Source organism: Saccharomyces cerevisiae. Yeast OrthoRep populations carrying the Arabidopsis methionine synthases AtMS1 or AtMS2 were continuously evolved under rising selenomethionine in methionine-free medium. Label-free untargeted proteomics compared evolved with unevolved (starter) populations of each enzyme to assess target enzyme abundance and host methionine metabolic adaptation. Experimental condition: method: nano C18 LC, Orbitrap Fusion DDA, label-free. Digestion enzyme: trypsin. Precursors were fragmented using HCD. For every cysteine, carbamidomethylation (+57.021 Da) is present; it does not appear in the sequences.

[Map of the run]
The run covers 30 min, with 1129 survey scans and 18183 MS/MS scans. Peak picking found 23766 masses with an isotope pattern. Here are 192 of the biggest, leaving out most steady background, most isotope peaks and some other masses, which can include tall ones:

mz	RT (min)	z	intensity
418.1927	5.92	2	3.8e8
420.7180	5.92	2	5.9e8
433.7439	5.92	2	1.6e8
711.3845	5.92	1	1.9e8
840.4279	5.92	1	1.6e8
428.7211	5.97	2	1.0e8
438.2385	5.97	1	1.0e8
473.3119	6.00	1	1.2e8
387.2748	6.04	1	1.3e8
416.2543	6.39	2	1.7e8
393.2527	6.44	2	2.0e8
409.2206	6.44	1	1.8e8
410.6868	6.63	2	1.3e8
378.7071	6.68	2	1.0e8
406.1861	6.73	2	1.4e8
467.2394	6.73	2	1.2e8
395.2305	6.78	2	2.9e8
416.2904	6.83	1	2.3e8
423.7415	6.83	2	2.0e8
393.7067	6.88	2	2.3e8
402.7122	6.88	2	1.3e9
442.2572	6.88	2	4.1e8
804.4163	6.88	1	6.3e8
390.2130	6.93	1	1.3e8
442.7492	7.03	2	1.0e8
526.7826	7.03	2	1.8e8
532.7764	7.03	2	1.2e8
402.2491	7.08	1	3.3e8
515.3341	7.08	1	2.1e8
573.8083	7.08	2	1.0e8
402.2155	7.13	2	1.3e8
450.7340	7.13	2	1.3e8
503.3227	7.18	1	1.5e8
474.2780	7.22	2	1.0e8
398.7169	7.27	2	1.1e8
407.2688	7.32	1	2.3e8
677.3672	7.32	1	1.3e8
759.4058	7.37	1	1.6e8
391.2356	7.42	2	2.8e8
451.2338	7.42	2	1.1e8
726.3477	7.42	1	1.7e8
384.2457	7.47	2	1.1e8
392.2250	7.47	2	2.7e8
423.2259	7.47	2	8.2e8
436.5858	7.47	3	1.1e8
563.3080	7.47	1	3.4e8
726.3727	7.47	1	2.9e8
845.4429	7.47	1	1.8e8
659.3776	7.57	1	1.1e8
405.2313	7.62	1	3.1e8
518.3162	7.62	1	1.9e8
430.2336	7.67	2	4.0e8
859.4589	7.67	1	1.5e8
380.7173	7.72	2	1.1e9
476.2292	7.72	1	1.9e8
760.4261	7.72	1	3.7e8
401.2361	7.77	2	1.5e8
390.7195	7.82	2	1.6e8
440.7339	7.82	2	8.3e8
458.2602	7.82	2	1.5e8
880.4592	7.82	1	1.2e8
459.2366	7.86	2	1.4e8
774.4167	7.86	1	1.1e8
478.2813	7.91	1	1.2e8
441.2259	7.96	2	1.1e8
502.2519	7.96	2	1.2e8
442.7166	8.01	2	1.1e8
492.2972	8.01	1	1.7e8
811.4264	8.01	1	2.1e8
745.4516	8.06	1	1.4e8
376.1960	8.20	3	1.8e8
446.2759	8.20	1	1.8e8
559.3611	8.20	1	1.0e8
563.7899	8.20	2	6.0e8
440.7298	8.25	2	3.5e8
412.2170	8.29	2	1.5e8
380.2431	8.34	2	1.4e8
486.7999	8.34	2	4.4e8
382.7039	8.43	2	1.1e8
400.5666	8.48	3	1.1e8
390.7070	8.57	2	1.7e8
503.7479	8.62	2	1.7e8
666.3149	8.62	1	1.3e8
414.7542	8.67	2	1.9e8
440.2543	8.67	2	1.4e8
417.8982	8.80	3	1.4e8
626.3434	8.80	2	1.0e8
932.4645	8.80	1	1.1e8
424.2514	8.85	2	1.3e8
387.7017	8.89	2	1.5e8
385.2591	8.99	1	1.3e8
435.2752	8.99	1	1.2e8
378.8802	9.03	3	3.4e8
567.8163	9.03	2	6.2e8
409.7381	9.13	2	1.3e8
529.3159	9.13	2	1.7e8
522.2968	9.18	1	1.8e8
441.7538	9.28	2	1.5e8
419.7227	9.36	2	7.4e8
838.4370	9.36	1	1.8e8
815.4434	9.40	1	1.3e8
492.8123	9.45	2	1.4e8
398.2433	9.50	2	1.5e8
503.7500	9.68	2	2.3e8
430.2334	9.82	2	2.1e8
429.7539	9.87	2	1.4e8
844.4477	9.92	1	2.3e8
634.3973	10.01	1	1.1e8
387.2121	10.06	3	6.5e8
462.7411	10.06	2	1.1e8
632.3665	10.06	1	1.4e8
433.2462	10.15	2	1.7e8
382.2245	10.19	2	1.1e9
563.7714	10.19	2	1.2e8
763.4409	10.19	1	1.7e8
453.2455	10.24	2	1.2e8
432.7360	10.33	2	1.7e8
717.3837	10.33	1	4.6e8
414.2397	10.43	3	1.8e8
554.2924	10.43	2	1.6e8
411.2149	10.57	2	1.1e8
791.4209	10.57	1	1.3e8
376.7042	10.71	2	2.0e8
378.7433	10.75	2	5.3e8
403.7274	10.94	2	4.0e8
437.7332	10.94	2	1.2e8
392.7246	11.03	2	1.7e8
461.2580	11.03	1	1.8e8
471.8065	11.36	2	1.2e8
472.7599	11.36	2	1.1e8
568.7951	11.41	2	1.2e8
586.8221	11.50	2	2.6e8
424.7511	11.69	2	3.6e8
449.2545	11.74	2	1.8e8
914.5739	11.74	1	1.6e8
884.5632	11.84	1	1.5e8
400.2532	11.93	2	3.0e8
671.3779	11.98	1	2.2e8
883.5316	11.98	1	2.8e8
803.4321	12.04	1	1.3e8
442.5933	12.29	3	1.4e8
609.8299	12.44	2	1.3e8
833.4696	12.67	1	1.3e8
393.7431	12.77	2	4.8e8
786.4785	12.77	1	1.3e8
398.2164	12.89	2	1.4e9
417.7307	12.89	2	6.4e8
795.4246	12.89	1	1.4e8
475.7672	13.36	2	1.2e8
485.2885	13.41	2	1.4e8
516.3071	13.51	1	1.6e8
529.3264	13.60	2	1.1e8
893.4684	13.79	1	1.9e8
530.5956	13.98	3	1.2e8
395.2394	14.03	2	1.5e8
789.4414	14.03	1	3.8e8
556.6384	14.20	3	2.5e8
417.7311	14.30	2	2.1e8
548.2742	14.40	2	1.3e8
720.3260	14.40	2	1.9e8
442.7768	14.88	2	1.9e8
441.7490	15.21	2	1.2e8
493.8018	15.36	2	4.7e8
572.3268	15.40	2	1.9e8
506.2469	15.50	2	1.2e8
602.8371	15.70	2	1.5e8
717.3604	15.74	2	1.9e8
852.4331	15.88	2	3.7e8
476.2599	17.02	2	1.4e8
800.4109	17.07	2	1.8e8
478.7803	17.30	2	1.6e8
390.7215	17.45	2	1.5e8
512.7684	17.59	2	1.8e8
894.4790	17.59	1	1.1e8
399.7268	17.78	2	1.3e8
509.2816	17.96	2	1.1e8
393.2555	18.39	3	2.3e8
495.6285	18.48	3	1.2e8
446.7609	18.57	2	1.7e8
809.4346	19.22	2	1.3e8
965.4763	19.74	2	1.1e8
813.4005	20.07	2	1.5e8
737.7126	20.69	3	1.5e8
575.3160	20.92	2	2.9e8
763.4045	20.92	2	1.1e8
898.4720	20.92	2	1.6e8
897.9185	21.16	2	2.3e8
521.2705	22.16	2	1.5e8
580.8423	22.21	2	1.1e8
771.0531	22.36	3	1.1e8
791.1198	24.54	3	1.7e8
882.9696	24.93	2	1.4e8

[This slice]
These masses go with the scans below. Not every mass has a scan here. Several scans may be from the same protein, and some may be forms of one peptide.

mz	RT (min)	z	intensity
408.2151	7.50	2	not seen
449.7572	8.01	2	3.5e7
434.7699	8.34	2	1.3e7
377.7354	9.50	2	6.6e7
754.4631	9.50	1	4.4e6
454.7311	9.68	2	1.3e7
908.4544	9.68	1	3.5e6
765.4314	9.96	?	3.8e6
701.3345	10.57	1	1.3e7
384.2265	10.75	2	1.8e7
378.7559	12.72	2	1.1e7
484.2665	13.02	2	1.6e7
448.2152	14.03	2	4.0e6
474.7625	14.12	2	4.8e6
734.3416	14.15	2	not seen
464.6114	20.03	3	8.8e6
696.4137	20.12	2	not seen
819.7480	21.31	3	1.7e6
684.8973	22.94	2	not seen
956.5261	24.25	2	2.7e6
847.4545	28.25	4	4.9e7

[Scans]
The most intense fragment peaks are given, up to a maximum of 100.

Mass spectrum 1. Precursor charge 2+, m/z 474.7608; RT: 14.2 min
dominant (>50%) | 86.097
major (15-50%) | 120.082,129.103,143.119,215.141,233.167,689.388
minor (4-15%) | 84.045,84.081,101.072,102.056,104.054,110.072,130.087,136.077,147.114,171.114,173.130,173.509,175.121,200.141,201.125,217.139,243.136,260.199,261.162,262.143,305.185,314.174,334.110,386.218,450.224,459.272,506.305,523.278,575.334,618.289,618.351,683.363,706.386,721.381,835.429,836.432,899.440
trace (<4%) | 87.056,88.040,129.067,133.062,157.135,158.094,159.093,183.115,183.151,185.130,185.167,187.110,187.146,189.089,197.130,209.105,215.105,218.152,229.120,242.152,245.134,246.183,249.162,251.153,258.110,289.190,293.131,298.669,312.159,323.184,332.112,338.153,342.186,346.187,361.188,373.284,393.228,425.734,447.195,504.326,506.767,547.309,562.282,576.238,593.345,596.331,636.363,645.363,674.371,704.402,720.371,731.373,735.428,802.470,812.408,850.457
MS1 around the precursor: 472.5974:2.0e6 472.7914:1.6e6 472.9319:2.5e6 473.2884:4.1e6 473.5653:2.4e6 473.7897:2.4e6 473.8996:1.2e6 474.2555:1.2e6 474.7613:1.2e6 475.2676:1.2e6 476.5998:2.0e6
Proposed sequence: IESDMLIK [99%]
Source protein: Putative Xaa-Pro aminopeptidase FRA1 (FRA1, Q07825)
Annotation: E-H2O immonium = 84.05 | K-NH3 immonium = 84.08 | L/I immonium = 86.10 | D immonium = 88.04 | E immonium = 102.06 | M immonium = 104.05 | y1-H2O = 129.10 | y1-NH3 = 130.09 | y1 = 147.11 | a2 = 215.14 | b2 = 243.14 | y2 = 260.20 | b3-H2O = 312.16 | ESD internal = 332.11 | SDM internal = 334.11 | y3 = 373.28 | SDML internal = 447.20 | y4 = 504.33 | b5 = 576.24 | y6 = 706.39 | y7 = 835.43 | y7 iso1 = 836.43

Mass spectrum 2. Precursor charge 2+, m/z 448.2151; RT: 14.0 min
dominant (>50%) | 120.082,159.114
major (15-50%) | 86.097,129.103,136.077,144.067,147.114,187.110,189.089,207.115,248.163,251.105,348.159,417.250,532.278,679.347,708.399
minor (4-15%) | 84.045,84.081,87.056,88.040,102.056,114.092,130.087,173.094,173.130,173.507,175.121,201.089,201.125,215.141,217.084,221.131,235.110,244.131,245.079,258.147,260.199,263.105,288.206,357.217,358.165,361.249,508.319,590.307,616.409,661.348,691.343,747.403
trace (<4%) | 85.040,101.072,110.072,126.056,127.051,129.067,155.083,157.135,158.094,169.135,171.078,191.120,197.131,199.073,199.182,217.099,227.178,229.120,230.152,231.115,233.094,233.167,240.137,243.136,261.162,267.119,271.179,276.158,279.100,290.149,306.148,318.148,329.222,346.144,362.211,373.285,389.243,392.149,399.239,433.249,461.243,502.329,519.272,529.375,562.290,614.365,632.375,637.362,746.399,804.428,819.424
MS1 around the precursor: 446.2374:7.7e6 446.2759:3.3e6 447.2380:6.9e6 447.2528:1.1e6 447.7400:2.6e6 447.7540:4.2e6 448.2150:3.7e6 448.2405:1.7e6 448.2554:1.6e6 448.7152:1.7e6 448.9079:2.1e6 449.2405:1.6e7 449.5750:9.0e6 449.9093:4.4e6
Proposed sequence: DTFDELR [98%]
Source protein: GTP-binding protein YPT52 (YPT52, P36018)
Annotation: E-H2O immonium = 84.05 | L/I immonium = 86.10 | a1 = 88.04 | E immonium = 102.06 | F immonium = 120.08 | y1-NH3 = 158.09 | y1 = 175.12 | a2 = 189.09 | b2-H2O = 199.07 | b2 = 217.08 | y2-NH3 = 271.18 | y2 = 288.21 | b3-H2O = 346.14 | DEL internal = 358.17 | FDE internal = 392.15 | y3-H2O = 399.24 | y3 = 417.25 | y4 = 532.28 | y5 = 679.35

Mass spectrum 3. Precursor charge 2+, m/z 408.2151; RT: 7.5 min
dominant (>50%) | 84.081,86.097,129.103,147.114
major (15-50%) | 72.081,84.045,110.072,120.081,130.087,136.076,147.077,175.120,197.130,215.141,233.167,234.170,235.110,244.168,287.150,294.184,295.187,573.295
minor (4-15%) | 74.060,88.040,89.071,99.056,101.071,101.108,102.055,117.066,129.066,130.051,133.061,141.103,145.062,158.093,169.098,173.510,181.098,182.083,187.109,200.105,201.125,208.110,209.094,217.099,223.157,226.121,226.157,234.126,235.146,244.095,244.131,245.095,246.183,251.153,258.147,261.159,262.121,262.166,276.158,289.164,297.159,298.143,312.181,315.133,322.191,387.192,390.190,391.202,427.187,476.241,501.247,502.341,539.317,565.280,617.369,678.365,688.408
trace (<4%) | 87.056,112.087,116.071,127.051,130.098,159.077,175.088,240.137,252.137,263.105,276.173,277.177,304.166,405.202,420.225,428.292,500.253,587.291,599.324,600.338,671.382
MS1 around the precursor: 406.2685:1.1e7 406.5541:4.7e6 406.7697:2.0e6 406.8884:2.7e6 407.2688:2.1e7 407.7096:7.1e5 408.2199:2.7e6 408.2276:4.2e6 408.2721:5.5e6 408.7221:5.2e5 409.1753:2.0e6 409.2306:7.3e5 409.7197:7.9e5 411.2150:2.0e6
Proposed sequence: ELPAEEK [99%]
Source protein: Ceramide very long chain fatty acid hydroxylase SCS7 (SCS7, Q03529)
Annotation: E-H2O immonium = 84.05 | K-NH3 immonium = 84.08 | L/I immonium = 86.10 | K immonium = 101.11 | a1 = 102.06 | y1-H2O = 129.10 | y1-NH3 = 130.09 | y1 = 147.11 | a2 = 215.14 | y2-H2O = 258.15 | y2 = 276.16 | y5++ = 287.15 | PAE internal = 298.14 | y3-H2O = 387.19 | y3 = 405.20 | PAEE internal = 427.19 | y4 = 476.24 | y5 = 573.30

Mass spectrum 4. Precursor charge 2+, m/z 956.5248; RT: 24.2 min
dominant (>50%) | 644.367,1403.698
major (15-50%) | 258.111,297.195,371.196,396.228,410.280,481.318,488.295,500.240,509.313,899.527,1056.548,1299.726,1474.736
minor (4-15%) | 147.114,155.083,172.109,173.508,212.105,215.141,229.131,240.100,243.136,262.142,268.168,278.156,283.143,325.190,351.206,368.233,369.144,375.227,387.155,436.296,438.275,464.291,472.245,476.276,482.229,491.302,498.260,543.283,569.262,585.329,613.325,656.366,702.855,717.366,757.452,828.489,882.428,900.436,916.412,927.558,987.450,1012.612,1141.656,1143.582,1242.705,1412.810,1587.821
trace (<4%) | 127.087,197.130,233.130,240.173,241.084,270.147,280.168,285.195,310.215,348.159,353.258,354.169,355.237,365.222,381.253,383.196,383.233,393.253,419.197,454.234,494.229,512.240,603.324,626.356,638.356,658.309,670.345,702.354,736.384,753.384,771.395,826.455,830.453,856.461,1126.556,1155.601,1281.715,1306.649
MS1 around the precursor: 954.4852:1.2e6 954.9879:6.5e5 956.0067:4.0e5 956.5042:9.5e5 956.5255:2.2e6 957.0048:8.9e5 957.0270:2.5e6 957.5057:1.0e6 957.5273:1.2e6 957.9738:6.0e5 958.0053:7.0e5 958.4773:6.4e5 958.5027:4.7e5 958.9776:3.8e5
Proposed sequence: IEQELGTEIAAIPATIDK [99%]
Source protein: ATP-dependent RNA helicase DHH1 (DHH1, P39517)
Annotation: y1 = 147.11 | a2 = 215.14 | b2 = 243.14 | y2 = 262.14 | PAT internal = 270.15 | b3-NH3 = 354.17 | EQE-H2O internal = 369.14 | b3 = 371.20 | y3 = 375.23 | IPAT internal = 383.23 | EQE internal = 387.16 | a4 = 472.25 | y4 = 476.28 | b4-H2O = 482.23 | PATID internal = 498.26 | b4 = 500.24 | a5 = 585.33 | b5 = 613.33 | y6-H2O = 626.36 | y6 = 644.37 | b6 = 670.35 | b7-H2O = 753.38 | y7 = 757.45 | b7 = 771.40 | y16-H2O++ = 826.46 | y8 = 828.49 | b8-H2O = 882.43 | y9 = 899.53 | b8 = 900.44 | y10 = 1012.61 | y11 = 1141.66 | b11 = 1155.60 | y12 = 1242.71 | y13-H2O = 1281.72 | y13 = 1299.73 | y14 = 1412.81

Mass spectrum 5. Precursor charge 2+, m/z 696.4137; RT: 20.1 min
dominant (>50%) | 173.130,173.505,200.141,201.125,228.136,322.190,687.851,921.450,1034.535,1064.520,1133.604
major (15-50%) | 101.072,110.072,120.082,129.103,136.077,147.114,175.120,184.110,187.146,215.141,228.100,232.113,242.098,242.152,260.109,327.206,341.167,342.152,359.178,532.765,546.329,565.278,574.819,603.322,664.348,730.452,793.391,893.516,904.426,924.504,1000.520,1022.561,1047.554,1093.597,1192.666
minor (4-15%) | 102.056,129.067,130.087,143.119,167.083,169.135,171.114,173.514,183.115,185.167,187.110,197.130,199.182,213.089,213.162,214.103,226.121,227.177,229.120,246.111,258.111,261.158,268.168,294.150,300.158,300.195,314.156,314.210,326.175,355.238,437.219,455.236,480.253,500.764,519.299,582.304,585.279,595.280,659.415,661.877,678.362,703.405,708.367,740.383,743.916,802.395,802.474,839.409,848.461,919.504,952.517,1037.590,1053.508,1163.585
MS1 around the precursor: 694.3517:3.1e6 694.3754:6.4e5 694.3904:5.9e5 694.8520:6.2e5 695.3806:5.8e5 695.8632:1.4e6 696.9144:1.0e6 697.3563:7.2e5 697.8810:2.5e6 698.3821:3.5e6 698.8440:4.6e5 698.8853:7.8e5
Proposed sequence: LLQLALHPVEMK [90%]
Source protein: Squalene synthase ERG9 (ERG9, P29704)
Annotation: Q immonium = 101.07 | E immonium = 102.06 | H immonium = 110.07 | y1-H2O = 129.10 | y1-NH3 = 130.09 | y1 = 147.11 | a2 = 199.18 | b2 = 227.18 | b3 = 355.24 | y9++ = 519.30 | y10-NH3++ = 574.82 | y5 = 603.32 | y6 = 740.38 | y8 = 924.50 | y9 = 1037.59

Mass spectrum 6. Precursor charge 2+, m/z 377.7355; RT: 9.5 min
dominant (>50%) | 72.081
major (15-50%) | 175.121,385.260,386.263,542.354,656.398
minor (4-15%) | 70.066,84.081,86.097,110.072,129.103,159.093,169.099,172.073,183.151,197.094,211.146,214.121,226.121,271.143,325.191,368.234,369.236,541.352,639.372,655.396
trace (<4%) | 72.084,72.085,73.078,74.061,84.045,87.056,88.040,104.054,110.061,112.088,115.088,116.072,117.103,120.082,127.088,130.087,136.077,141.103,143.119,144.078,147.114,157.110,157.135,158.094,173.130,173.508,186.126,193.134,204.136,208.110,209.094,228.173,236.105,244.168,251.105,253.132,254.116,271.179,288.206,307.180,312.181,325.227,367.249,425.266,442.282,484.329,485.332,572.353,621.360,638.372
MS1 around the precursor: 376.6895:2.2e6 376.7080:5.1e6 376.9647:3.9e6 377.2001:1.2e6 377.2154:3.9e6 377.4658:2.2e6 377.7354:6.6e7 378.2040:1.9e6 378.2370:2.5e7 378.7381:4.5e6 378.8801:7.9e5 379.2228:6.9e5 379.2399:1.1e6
Proposed sequence: VNGVPLR [99%]
Source protein: Large ribosomal subunit protein eL6B (RPL6B, P05739) (or a close relative)
Annotation: P immonium = 70.07 | V immonium = 72.08 | L/I immonium = 86.10 | N immonium = 87.06 | R-NH3 immonium = 112.09 | NG-CO internal = 144.08 | y1-H2O = 157.11 | y1-NH3 = 158.09 | NG internal = 172.07 | y1 = 175.12 | PL-CO internal = 183.15 | a2 = 186.13 | b2-NH3 = 197.09 | PL internal = 211.15 | b2 = 214.12 | b3-H2O = 253.13 | b3-NH3 = 254.12 | b3 = 271.14 | y5++ = 271.18 | y2 = 288.21 | y3-H2O = 367.25 | y3-NH3 = 368.23 | y3 = 385.26 | y4 = 484.33 | y5 = 541.35 | y6-NH3 = 638.37 | y6 = 655.40

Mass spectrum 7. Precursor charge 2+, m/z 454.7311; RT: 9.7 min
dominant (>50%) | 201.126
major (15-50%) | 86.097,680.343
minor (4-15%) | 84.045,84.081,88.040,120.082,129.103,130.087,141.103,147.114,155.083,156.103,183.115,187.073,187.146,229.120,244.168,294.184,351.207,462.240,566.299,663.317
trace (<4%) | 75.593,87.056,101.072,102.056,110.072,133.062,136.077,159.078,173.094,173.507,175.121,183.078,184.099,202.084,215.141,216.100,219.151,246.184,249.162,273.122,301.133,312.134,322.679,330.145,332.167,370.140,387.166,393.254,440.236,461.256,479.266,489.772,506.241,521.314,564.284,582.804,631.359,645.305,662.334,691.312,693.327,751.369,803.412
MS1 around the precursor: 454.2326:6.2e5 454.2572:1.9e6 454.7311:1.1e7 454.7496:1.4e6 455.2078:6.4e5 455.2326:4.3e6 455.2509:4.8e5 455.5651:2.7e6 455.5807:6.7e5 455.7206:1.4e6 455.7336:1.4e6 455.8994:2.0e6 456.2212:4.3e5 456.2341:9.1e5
Proposed sequence: DINSQGFK [99%]
Source protein: Dolichol-phosphate mannosyltransferase (DPM1, P14020)
Annotation: Q-NH3 immonium = 84.05 | K-NH3 immonium = 84.08 | L/I immonium = 86.10 | N immonium = 87.06 | a1 = 88.04 | Q immonium = 101.07 | F immonium = 120.08 | y1-H2O = 129.10 | y1-NH3 = 130.09 | y1 = 147.11 | a2 = 201.13 | NS internal = 202.08 | SQ internal = 216.10 | b2 = 229.12 | SQG internal = 273.12 | y2 = 294.18 | NSQ-H2O internal = 312.13 | NSQ internal = 330.15 | y3 = 351.21 | NSQG internal = 387.17 | y4-H2O = 461.26 | y4-NH3 = 462.24 | y4 = 479.27 | y5 = 566.30 | y6-H2O = 662.33 | y6-NH3 = 663.32 | y6 = 680.34

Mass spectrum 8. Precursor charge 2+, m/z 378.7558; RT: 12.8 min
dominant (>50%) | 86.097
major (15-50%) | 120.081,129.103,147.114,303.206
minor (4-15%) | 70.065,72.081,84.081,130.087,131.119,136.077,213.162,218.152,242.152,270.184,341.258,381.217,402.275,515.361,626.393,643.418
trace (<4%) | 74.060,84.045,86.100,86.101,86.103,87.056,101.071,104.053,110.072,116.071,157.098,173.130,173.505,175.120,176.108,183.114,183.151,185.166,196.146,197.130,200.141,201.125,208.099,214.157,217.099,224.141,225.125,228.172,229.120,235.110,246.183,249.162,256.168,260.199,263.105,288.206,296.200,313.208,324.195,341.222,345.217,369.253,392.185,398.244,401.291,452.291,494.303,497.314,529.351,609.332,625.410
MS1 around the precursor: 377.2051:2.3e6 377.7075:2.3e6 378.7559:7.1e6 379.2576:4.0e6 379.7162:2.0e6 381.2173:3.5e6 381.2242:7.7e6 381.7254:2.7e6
Proposed sequence: IQLVGVK [99%]
Source protein: 3-keto-steroid reductase ERG27 (ERG27, Q12452)
Annotation: V immonium = 72.08 | Q-NH3 immonium = 84.05 | K-NH3 immonium = 84.08 | L/I immonium = 86.10 | Q immonium = 101.07 | y1-H2O = 129.10 | y1-NH3 = 130.09 | y1 = 147.11 | VG internal = 157.10 | LV-CO internal = 185.17 | LV internal = 213.16 | a2 = 214.16 | b2-H2O = 224.14 | b2-NH3 = 225.13 | y2-H2O = 228.17 | b2 = 242.15 | y2 = 246.18 | VGV internal = 256.17 | LVG internal = 270.18 | y3 = 303.21 | QLV internal = 341.22 | LVGV internal = 369.25 | QLVG internal = 398.24 | y4 = 402.28 | b5-NH3 = 494.30 | y5 = 515.36 | y6-NH3 = 626.39 | y6 = 643.42

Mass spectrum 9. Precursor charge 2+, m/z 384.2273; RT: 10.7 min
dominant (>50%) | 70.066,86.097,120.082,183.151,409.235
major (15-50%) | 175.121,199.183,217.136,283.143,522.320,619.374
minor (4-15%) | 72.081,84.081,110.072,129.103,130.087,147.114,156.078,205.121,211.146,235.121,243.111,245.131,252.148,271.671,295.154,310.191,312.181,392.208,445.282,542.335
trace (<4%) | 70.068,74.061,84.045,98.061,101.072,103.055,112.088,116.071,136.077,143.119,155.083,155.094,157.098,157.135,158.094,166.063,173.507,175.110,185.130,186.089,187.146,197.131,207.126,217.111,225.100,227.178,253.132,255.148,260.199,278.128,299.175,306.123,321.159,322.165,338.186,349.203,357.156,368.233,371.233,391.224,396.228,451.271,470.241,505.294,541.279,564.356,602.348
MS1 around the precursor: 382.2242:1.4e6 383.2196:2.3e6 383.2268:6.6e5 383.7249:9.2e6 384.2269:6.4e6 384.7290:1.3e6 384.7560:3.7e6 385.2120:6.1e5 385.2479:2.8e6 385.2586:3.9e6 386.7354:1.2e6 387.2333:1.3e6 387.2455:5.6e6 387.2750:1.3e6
Proposed sequence: LIGHEAK [50%] or other [50%]
Source protein: RNA polymerase I-specific transcription initiation factor RRN7 (RRN7, P40992), if the peptide is right
Annotation: E-H2O immonium = 84.05 | K-NH3 immonium = 84.08 | L/I immonium = 86.10 | H immonium = 110.07 | y1-H2O = 129.10 | y1-NH3 = 130.09 | y1 = 147.11 | a2 = 199.18 | b2 = 227.18 | y5 = 541.28

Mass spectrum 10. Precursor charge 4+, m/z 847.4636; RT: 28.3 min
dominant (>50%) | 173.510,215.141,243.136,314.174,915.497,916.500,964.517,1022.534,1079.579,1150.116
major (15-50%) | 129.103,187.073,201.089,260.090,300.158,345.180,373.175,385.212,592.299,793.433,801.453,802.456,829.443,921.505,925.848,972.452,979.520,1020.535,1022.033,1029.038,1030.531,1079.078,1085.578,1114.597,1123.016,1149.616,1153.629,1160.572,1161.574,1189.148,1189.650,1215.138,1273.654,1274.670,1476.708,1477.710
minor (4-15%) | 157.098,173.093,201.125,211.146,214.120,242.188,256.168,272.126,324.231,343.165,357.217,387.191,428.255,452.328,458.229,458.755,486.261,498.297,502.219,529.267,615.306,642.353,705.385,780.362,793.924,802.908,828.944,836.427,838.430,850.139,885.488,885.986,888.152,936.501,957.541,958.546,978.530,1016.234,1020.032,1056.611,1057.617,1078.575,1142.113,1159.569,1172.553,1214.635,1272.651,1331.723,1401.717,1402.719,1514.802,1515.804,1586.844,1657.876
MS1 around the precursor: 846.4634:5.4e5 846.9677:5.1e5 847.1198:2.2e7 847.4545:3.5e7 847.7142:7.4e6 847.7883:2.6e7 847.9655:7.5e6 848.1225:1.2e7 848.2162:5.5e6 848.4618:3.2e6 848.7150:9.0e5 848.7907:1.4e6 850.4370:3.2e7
Proposed sequence: no peptide assigned

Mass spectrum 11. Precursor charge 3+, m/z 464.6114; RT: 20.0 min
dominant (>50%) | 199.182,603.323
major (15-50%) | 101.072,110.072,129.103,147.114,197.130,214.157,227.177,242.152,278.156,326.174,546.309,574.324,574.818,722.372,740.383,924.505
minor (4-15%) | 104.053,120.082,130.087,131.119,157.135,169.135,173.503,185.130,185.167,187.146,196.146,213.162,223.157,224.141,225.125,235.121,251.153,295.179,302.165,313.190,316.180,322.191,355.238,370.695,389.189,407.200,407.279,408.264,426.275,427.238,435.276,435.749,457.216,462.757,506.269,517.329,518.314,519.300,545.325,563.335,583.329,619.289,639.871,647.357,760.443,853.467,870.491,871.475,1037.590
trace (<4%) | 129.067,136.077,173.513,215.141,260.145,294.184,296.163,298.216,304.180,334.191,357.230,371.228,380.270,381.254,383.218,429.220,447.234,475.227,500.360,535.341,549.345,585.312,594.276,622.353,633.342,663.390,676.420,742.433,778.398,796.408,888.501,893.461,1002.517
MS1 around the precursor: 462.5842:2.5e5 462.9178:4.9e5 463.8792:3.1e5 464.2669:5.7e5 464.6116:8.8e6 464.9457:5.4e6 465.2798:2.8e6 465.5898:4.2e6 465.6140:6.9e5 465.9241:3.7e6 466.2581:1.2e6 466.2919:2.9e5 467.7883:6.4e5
Same neutral mass as scan 5, in a different charge state and at about the same time. The peaks in common include scan 5's b2, b3, y1, y5, y6, y8, y9 and y9++.
Proposed sequence: LLQLALHPVEMK [99%]
Source protein: Squalene synthase ERG9 (ERG9, P29704)
Annotation: Q immonium = 101.07 | M immonium = 104.05 | H immonium = 110.07 | y1-H2O = 129.10 | y1-NH3 = 130.09 | y1 = 147.11 | LA-CO internal = 157.14 | PV-CO internal = 169.14 | LA internal = 185.13 | PV internal = 197.13 | a2 = 199.18 | LQ-CO internal = 214.16 | LH-CO internal = 223.16 | b2 = 227.18 | HP internal = 235.12 | LQ internal = 242.15 | LH internal = 251.15 | y2-H2O = 260.15 | y2 = 278.16 | LAL internal = 298.22 | y5++ = 302.17 | QLA internal = 313.19 | ALH internal = 322.19 | PVE internal = 326.17 | HPV internal = 334.19 | b3 = 355.24 | y6++ = 370.70 | y3-H2O = 389.19 | y3 = 407.20 | LQLA internal = 426.28 | y7++ = 427.24 | LALH internal = 435.28 | PVEM internal = 457.22 | y8++ = 462.76 | y4 = 506.27 | y9++ = 519.30 | y10-H2O++ = 574.32 | y10-NH3++ = 574.82 | y10++ = 583.33 | y5-H2O = 585.31 | y5 = 603.32 | y11++ = 639.87 | y6-H2O = 722.37 | y6 = 740.38 | y7 = 853.47 | y8 = 924.51 | y9 = 1037.59

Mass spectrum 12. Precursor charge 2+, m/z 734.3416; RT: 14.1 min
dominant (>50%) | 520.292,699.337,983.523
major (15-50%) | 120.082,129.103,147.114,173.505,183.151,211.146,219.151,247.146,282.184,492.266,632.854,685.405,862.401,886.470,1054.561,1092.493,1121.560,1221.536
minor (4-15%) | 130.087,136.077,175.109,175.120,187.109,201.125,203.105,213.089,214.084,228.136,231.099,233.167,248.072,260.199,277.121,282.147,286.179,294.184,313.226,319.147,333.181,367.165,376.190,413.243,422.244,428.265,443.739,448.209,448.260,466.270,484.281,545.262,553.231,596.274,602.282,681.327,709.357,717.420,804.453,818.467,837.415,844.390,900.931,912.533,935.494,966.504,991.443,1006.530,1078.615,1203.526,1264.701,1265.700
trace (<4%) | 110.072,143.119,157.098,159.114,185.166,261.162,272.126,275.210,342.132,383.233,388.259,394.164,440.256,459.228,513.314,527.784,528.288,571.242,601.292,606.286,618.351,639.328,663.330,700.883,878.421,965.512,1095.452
Proposed sequence: VFETEYPGPN[+0.9840]GEK [99%]
Source protein: Imidazole glycerol phosphate synthase hisHF (HIS7, P33734)
Annotation: F immonium = 120.08 | y1-H2O = 129.10 | y1-NH3 = 130.09 | Y immonium = 136.08 | y1 = 147.11 | a2 = 219.15 | b2 = 247.15 | y3 = 333.18 | PGPN[+0.9840] internal = 367.17 | b3 = 376.19 | TEY internal = 394.16 | y4 = 448.21 | b4-H2O = 459.23 | y5 = 545.26 | PGPN[+0.9840]GE internal = 553.23 | y6 = 602.28 | b5 = 606.29 | y7-H2O = 681.33 | y7 = 699.34 | y8-H2O = 844.39 | y8 = 862.40 | y9 = 991.44 | y10 = 1092.49 | y11-H2O = 1203.53 | y11 = 1221.54

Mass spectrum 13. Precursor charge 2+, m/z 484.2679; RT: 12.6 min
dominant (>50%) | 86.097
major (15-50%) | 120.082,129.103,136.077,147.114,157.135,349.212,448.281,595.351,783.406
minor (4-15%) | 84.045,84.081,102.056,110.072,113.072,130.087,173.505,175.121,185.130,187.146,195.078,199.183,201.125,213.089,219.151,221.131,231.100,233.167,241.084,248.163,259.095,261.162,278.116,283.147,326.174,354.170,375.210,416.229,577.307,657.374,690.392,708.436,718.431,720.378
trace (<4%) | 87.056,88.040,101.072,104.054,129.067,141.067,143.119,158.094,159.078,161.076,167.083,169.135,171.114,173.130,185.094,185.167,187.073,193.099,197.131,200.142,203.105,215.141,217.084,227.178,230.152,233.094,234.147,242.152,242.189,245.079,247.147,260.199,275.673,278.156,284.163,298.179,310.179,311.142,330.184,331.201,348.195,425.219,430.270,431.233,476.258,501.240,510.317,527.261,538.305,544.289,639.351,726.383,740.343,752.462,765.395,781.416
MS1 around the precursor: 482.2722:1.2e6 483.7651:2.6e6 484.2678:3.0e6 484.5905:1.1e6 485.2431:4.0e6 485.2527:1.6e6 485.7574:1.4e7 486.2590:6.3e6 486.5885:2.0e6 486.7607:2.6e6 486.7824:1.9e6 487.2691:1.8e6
Proposed sequence: ALGSTLSYR [90%]
Source protein: Glutamate synthase [NADH] (GLT1, Q12680)
Annotation: L/I immonium = 86.10 | Y immonium = 136.08 | a2 = 157.14 | y1-NH3 = 158.09 | y1 = 175.12 | b2 = 185.13 | b3 = 242.15 | y3 = 425.22 | y4 = 538.31 | y5 = 639.35 | y6 = 726.38 | y7-H2O = 765.40 | y7 = 783.41
Further peaks fit a co-eluting peptide: EEIFVTTK (2+, m/z 483.76): y1 = 147.11 | y2 = 248.16 | b2 = 259.10 | y3 = 349.21 | y4 = 448.28 | y5 = 595.35 | y6 = 708.44

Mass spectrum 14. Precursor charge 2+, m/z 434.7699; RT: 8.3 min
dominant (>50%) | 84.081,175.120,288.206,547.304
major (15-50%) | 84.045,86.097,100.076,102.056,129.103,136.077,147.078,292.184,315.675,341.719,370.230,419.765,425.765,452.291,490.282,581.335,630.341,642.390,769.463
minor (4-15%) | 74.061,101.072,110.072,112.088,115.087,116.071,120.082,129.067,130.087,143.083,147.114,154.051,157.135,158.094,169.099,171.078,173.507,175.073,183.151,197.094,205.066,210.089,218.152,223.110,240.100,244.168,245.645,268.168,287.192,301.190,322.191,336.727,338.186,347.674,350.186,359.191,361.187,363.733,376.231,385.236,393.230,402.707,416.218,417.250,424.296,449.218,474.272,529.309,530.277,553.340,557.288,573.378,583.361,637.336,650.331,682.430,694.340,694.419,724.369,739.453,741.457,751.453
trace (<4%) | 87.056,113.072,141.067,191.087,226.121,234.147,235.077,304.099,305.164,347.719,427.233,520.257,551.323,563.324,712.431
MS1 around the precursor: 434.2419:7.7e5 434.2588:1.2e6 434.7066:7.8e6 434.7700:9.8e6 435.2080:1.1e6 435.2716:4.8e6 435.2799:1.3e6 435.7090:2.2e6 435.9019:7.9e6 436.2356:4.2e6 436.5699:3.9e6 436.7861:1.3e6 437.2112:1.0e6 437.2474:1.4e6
Proposed sequence: IPLQELR [60%] or other [40%]
Source protein: Rho-GTPase-activating protein RGD3 (RGD3, P38870), if the peptide is right
Annotation: E-H2O immonium = 84.05 | L/I immonium = 86.10 | Q immonium = 101.07 | E immonium = 102.06 | R-NH3 immonium = 112.09 | y1-NH3 = 158.09 | y1 = 175.12 | a2 = 183.15 | y2 = 288.21 | y3 = 417.25 | a4 = 424.30 | precursor-H2O++ = 425.77 | b4 = 452.29 | a5 = 553.34 | b5-H2O = 563.32 | b5 = 581.34 | b6 = 694.42
Further peaks fit a co-eluting peptide: KVLIDGPK (2+, m/z 435.28): y1 = 147.11 | y2 = 244.17 | y3 = 301.19 | y4 = 416.22 | y6 = 642.39 | y7 = 741.46

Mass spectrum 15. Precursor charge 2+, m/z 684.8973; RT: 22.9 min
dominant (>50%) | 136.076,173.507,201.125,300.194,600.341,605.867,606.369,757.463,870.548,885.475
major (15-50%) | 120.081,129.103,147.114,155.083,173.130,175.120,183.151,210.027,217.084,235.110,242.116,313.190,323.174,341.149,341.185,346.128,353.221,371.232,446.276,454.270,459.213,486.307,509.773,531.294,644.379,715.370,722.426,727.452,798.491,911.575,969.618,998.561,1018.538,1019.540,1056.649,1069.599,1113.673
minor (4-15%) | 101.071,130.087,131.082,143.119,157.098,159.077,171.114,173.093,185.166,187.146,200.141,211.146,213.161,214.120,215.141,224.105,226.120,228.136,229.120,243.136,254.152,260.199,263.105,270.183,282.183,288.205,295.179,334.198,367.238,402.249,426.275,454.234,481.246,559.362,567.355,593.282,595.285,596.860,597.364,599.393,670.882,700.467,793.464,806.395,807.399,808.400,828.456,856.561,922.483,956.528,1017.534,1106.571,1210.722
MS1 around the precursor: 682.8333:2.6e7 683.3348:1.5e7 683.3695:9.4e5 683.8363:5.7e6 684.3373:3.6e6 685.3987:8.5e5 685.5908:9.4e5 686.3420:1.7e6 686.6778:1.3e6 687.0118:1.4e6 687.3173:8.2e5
Proposed sequence: SLVALGIDPQDLK [99%]
Source protein: Cell division control protein 53 (CDC53, Q12018)
Annotation: Q immonium = 101.07 | y1-H2O = 129.10 | y1-NH3 = 130.09 | y1 = 147.11 | a2 = 173.13 | b2 = 201.13 | y2 = 260.20 | b3-H2O = 282.18 | b3 = 300.19 | DPQ internal = 341.15 | b4-H2O = 353.22 | b4 = 371.23 | IDPQ internal = 454.23 | y5 = 600.34 | y6 = 715.37 | y7 = 828.46 | y8 = 885.48 | y9 = 998.56 | y10 = 1069.60

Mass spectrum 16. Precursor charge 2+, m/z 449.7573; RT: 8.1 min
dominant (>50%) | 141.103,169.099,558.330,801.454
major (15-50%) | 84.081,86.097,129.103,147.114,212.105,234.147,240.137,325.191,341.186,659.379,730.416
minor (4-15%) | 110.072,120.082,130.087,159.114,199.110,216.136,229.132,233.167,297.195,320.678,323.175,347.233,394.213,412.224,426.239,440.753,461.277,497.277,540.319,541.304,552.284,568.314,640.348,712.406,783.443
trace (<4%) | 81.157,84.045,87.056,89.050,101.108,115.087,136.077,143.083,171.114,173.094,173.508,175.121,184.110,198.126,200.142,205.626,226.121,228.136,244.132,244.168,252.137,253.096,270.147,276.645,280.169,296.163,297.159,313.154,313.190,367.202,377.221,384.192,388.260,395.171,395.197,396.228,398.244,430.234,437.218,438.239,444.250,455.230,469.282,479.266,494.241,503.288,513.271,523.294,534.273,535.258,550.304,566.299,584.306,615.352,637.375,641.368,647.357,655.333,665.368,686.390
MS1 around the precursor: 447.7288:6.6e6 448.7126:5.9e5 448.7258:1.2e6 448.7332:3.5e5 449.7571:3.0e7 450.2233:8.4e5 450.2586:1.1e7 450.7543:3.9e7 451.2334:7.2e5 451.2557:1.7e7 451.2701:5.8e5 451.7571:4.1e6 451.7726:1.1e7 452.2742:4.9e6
Proposed sequence: PAATPNLSK [90%] or SVDHLLSK [5%]
The evidence is split between these peptides.
Source protein: Protein MRH1 (MRH1, Q12117)
Annotation for the first candidate: K-NH3 immonium = 84.08 | L/I immonium = 86.10 | N immonium = 87.06 | K immonium = 101.11 | AA-CO internal = 115.09 | y1-H2O = 129.10 | y1-NH3 = 130.09 | a2 = 141.10 | AA internal = 143.08 | y1 = 147.11 | b2 = 169.10 | TP-CO internal = 171.11 | AT internal = 173.09 | PN-CO internal = 184.11 | TP internal = 199.11 | NL-CO internal = 200.14 | PN internal = 212.11 | y2-H2O = 216.14 | AAT-H2O internal = 226.12 | NL internal = 228.14 | y2 = 234.15 | b3 = 240.14 | AAT internal = 244.13 | ATP-H2O internal = 252.14 | ATP internal = 270.15 | TPN internal = 313.15 | a4 = 313.19 | b4-H2O = 323.18 | PNL internal = 325.19 | b4 = 341.19 | y3 = 347.23 | ATPN internal = 384.19 | PNLS internal = 412.22 | TPNL internal = 426.24 | b5 = 438.24 | precursor-H2O++ = 440.75 | y4-NH3 = 444.25 | y4 = 461.28 | b6-H2O = 534.27 | b6-NH3 = 535.26 | y5-H2O = 540.32 | y5-NH3 = 541.30 | b6 = 552.28 | y5 = 558.33 | a7 = 637.38 | y6-H2O = 641.37 | b7-H2O = 647.36 | y6 = 659.38 | b7 = 665.37 | y7-H2O = 712.41 | y7 = 730.42 | y8-H2O = 783.44 | y8 = 801.45

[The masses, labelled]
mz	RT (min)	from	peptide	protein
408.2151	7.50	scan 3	ELPAEEK	SCS7
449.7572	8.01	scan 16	PAATPNLSK	MRH1
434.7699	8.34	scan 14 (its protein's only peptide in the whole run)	IPLQELR (uncertain)	RGD3, if the peptide is right (rests on one peptide)
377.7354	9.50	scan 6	VNGVPLR	RPL6B (or a close relative)
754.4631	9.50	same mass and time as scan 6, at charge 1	VNGVPLR	RPL6B (or a close relative)
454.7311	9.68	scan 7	DINSQGFK	DPM1
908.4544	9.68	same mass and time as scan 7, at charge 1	DINSQGFK	DPM1
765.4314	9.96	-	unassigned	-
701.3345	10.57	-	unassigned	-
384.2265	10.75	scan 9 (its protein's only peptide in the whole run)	LIGHEAK (only a guess)	RRN7, if the peptide is right (rests on one peptide)
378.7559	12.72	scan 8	IQLVGVK	ERG27
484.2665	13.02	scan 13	ALGSTLSYR	GLT1
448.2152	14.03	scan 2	DTFDELR	YPT52
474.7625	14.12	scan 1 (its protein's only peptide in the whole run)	IESDMLIK	FRA1 (rests on one peptide)
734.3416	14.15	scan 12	VFETEYPGPN[+0.9840]GEK	HIS7
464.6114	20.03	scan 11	LLQLALHPVEMK	ERG9
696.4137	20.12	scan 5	LLQLALHPVEMK	ERG9
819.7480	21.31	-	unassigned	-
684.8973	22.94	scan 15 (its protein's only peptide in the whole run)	SLVALGIDPQDLK	CDC53 (rests on one peptide)
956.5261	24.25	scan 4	IEQELGTEIAAIPATIDK	DHH1
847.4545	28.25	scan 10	unassigned	-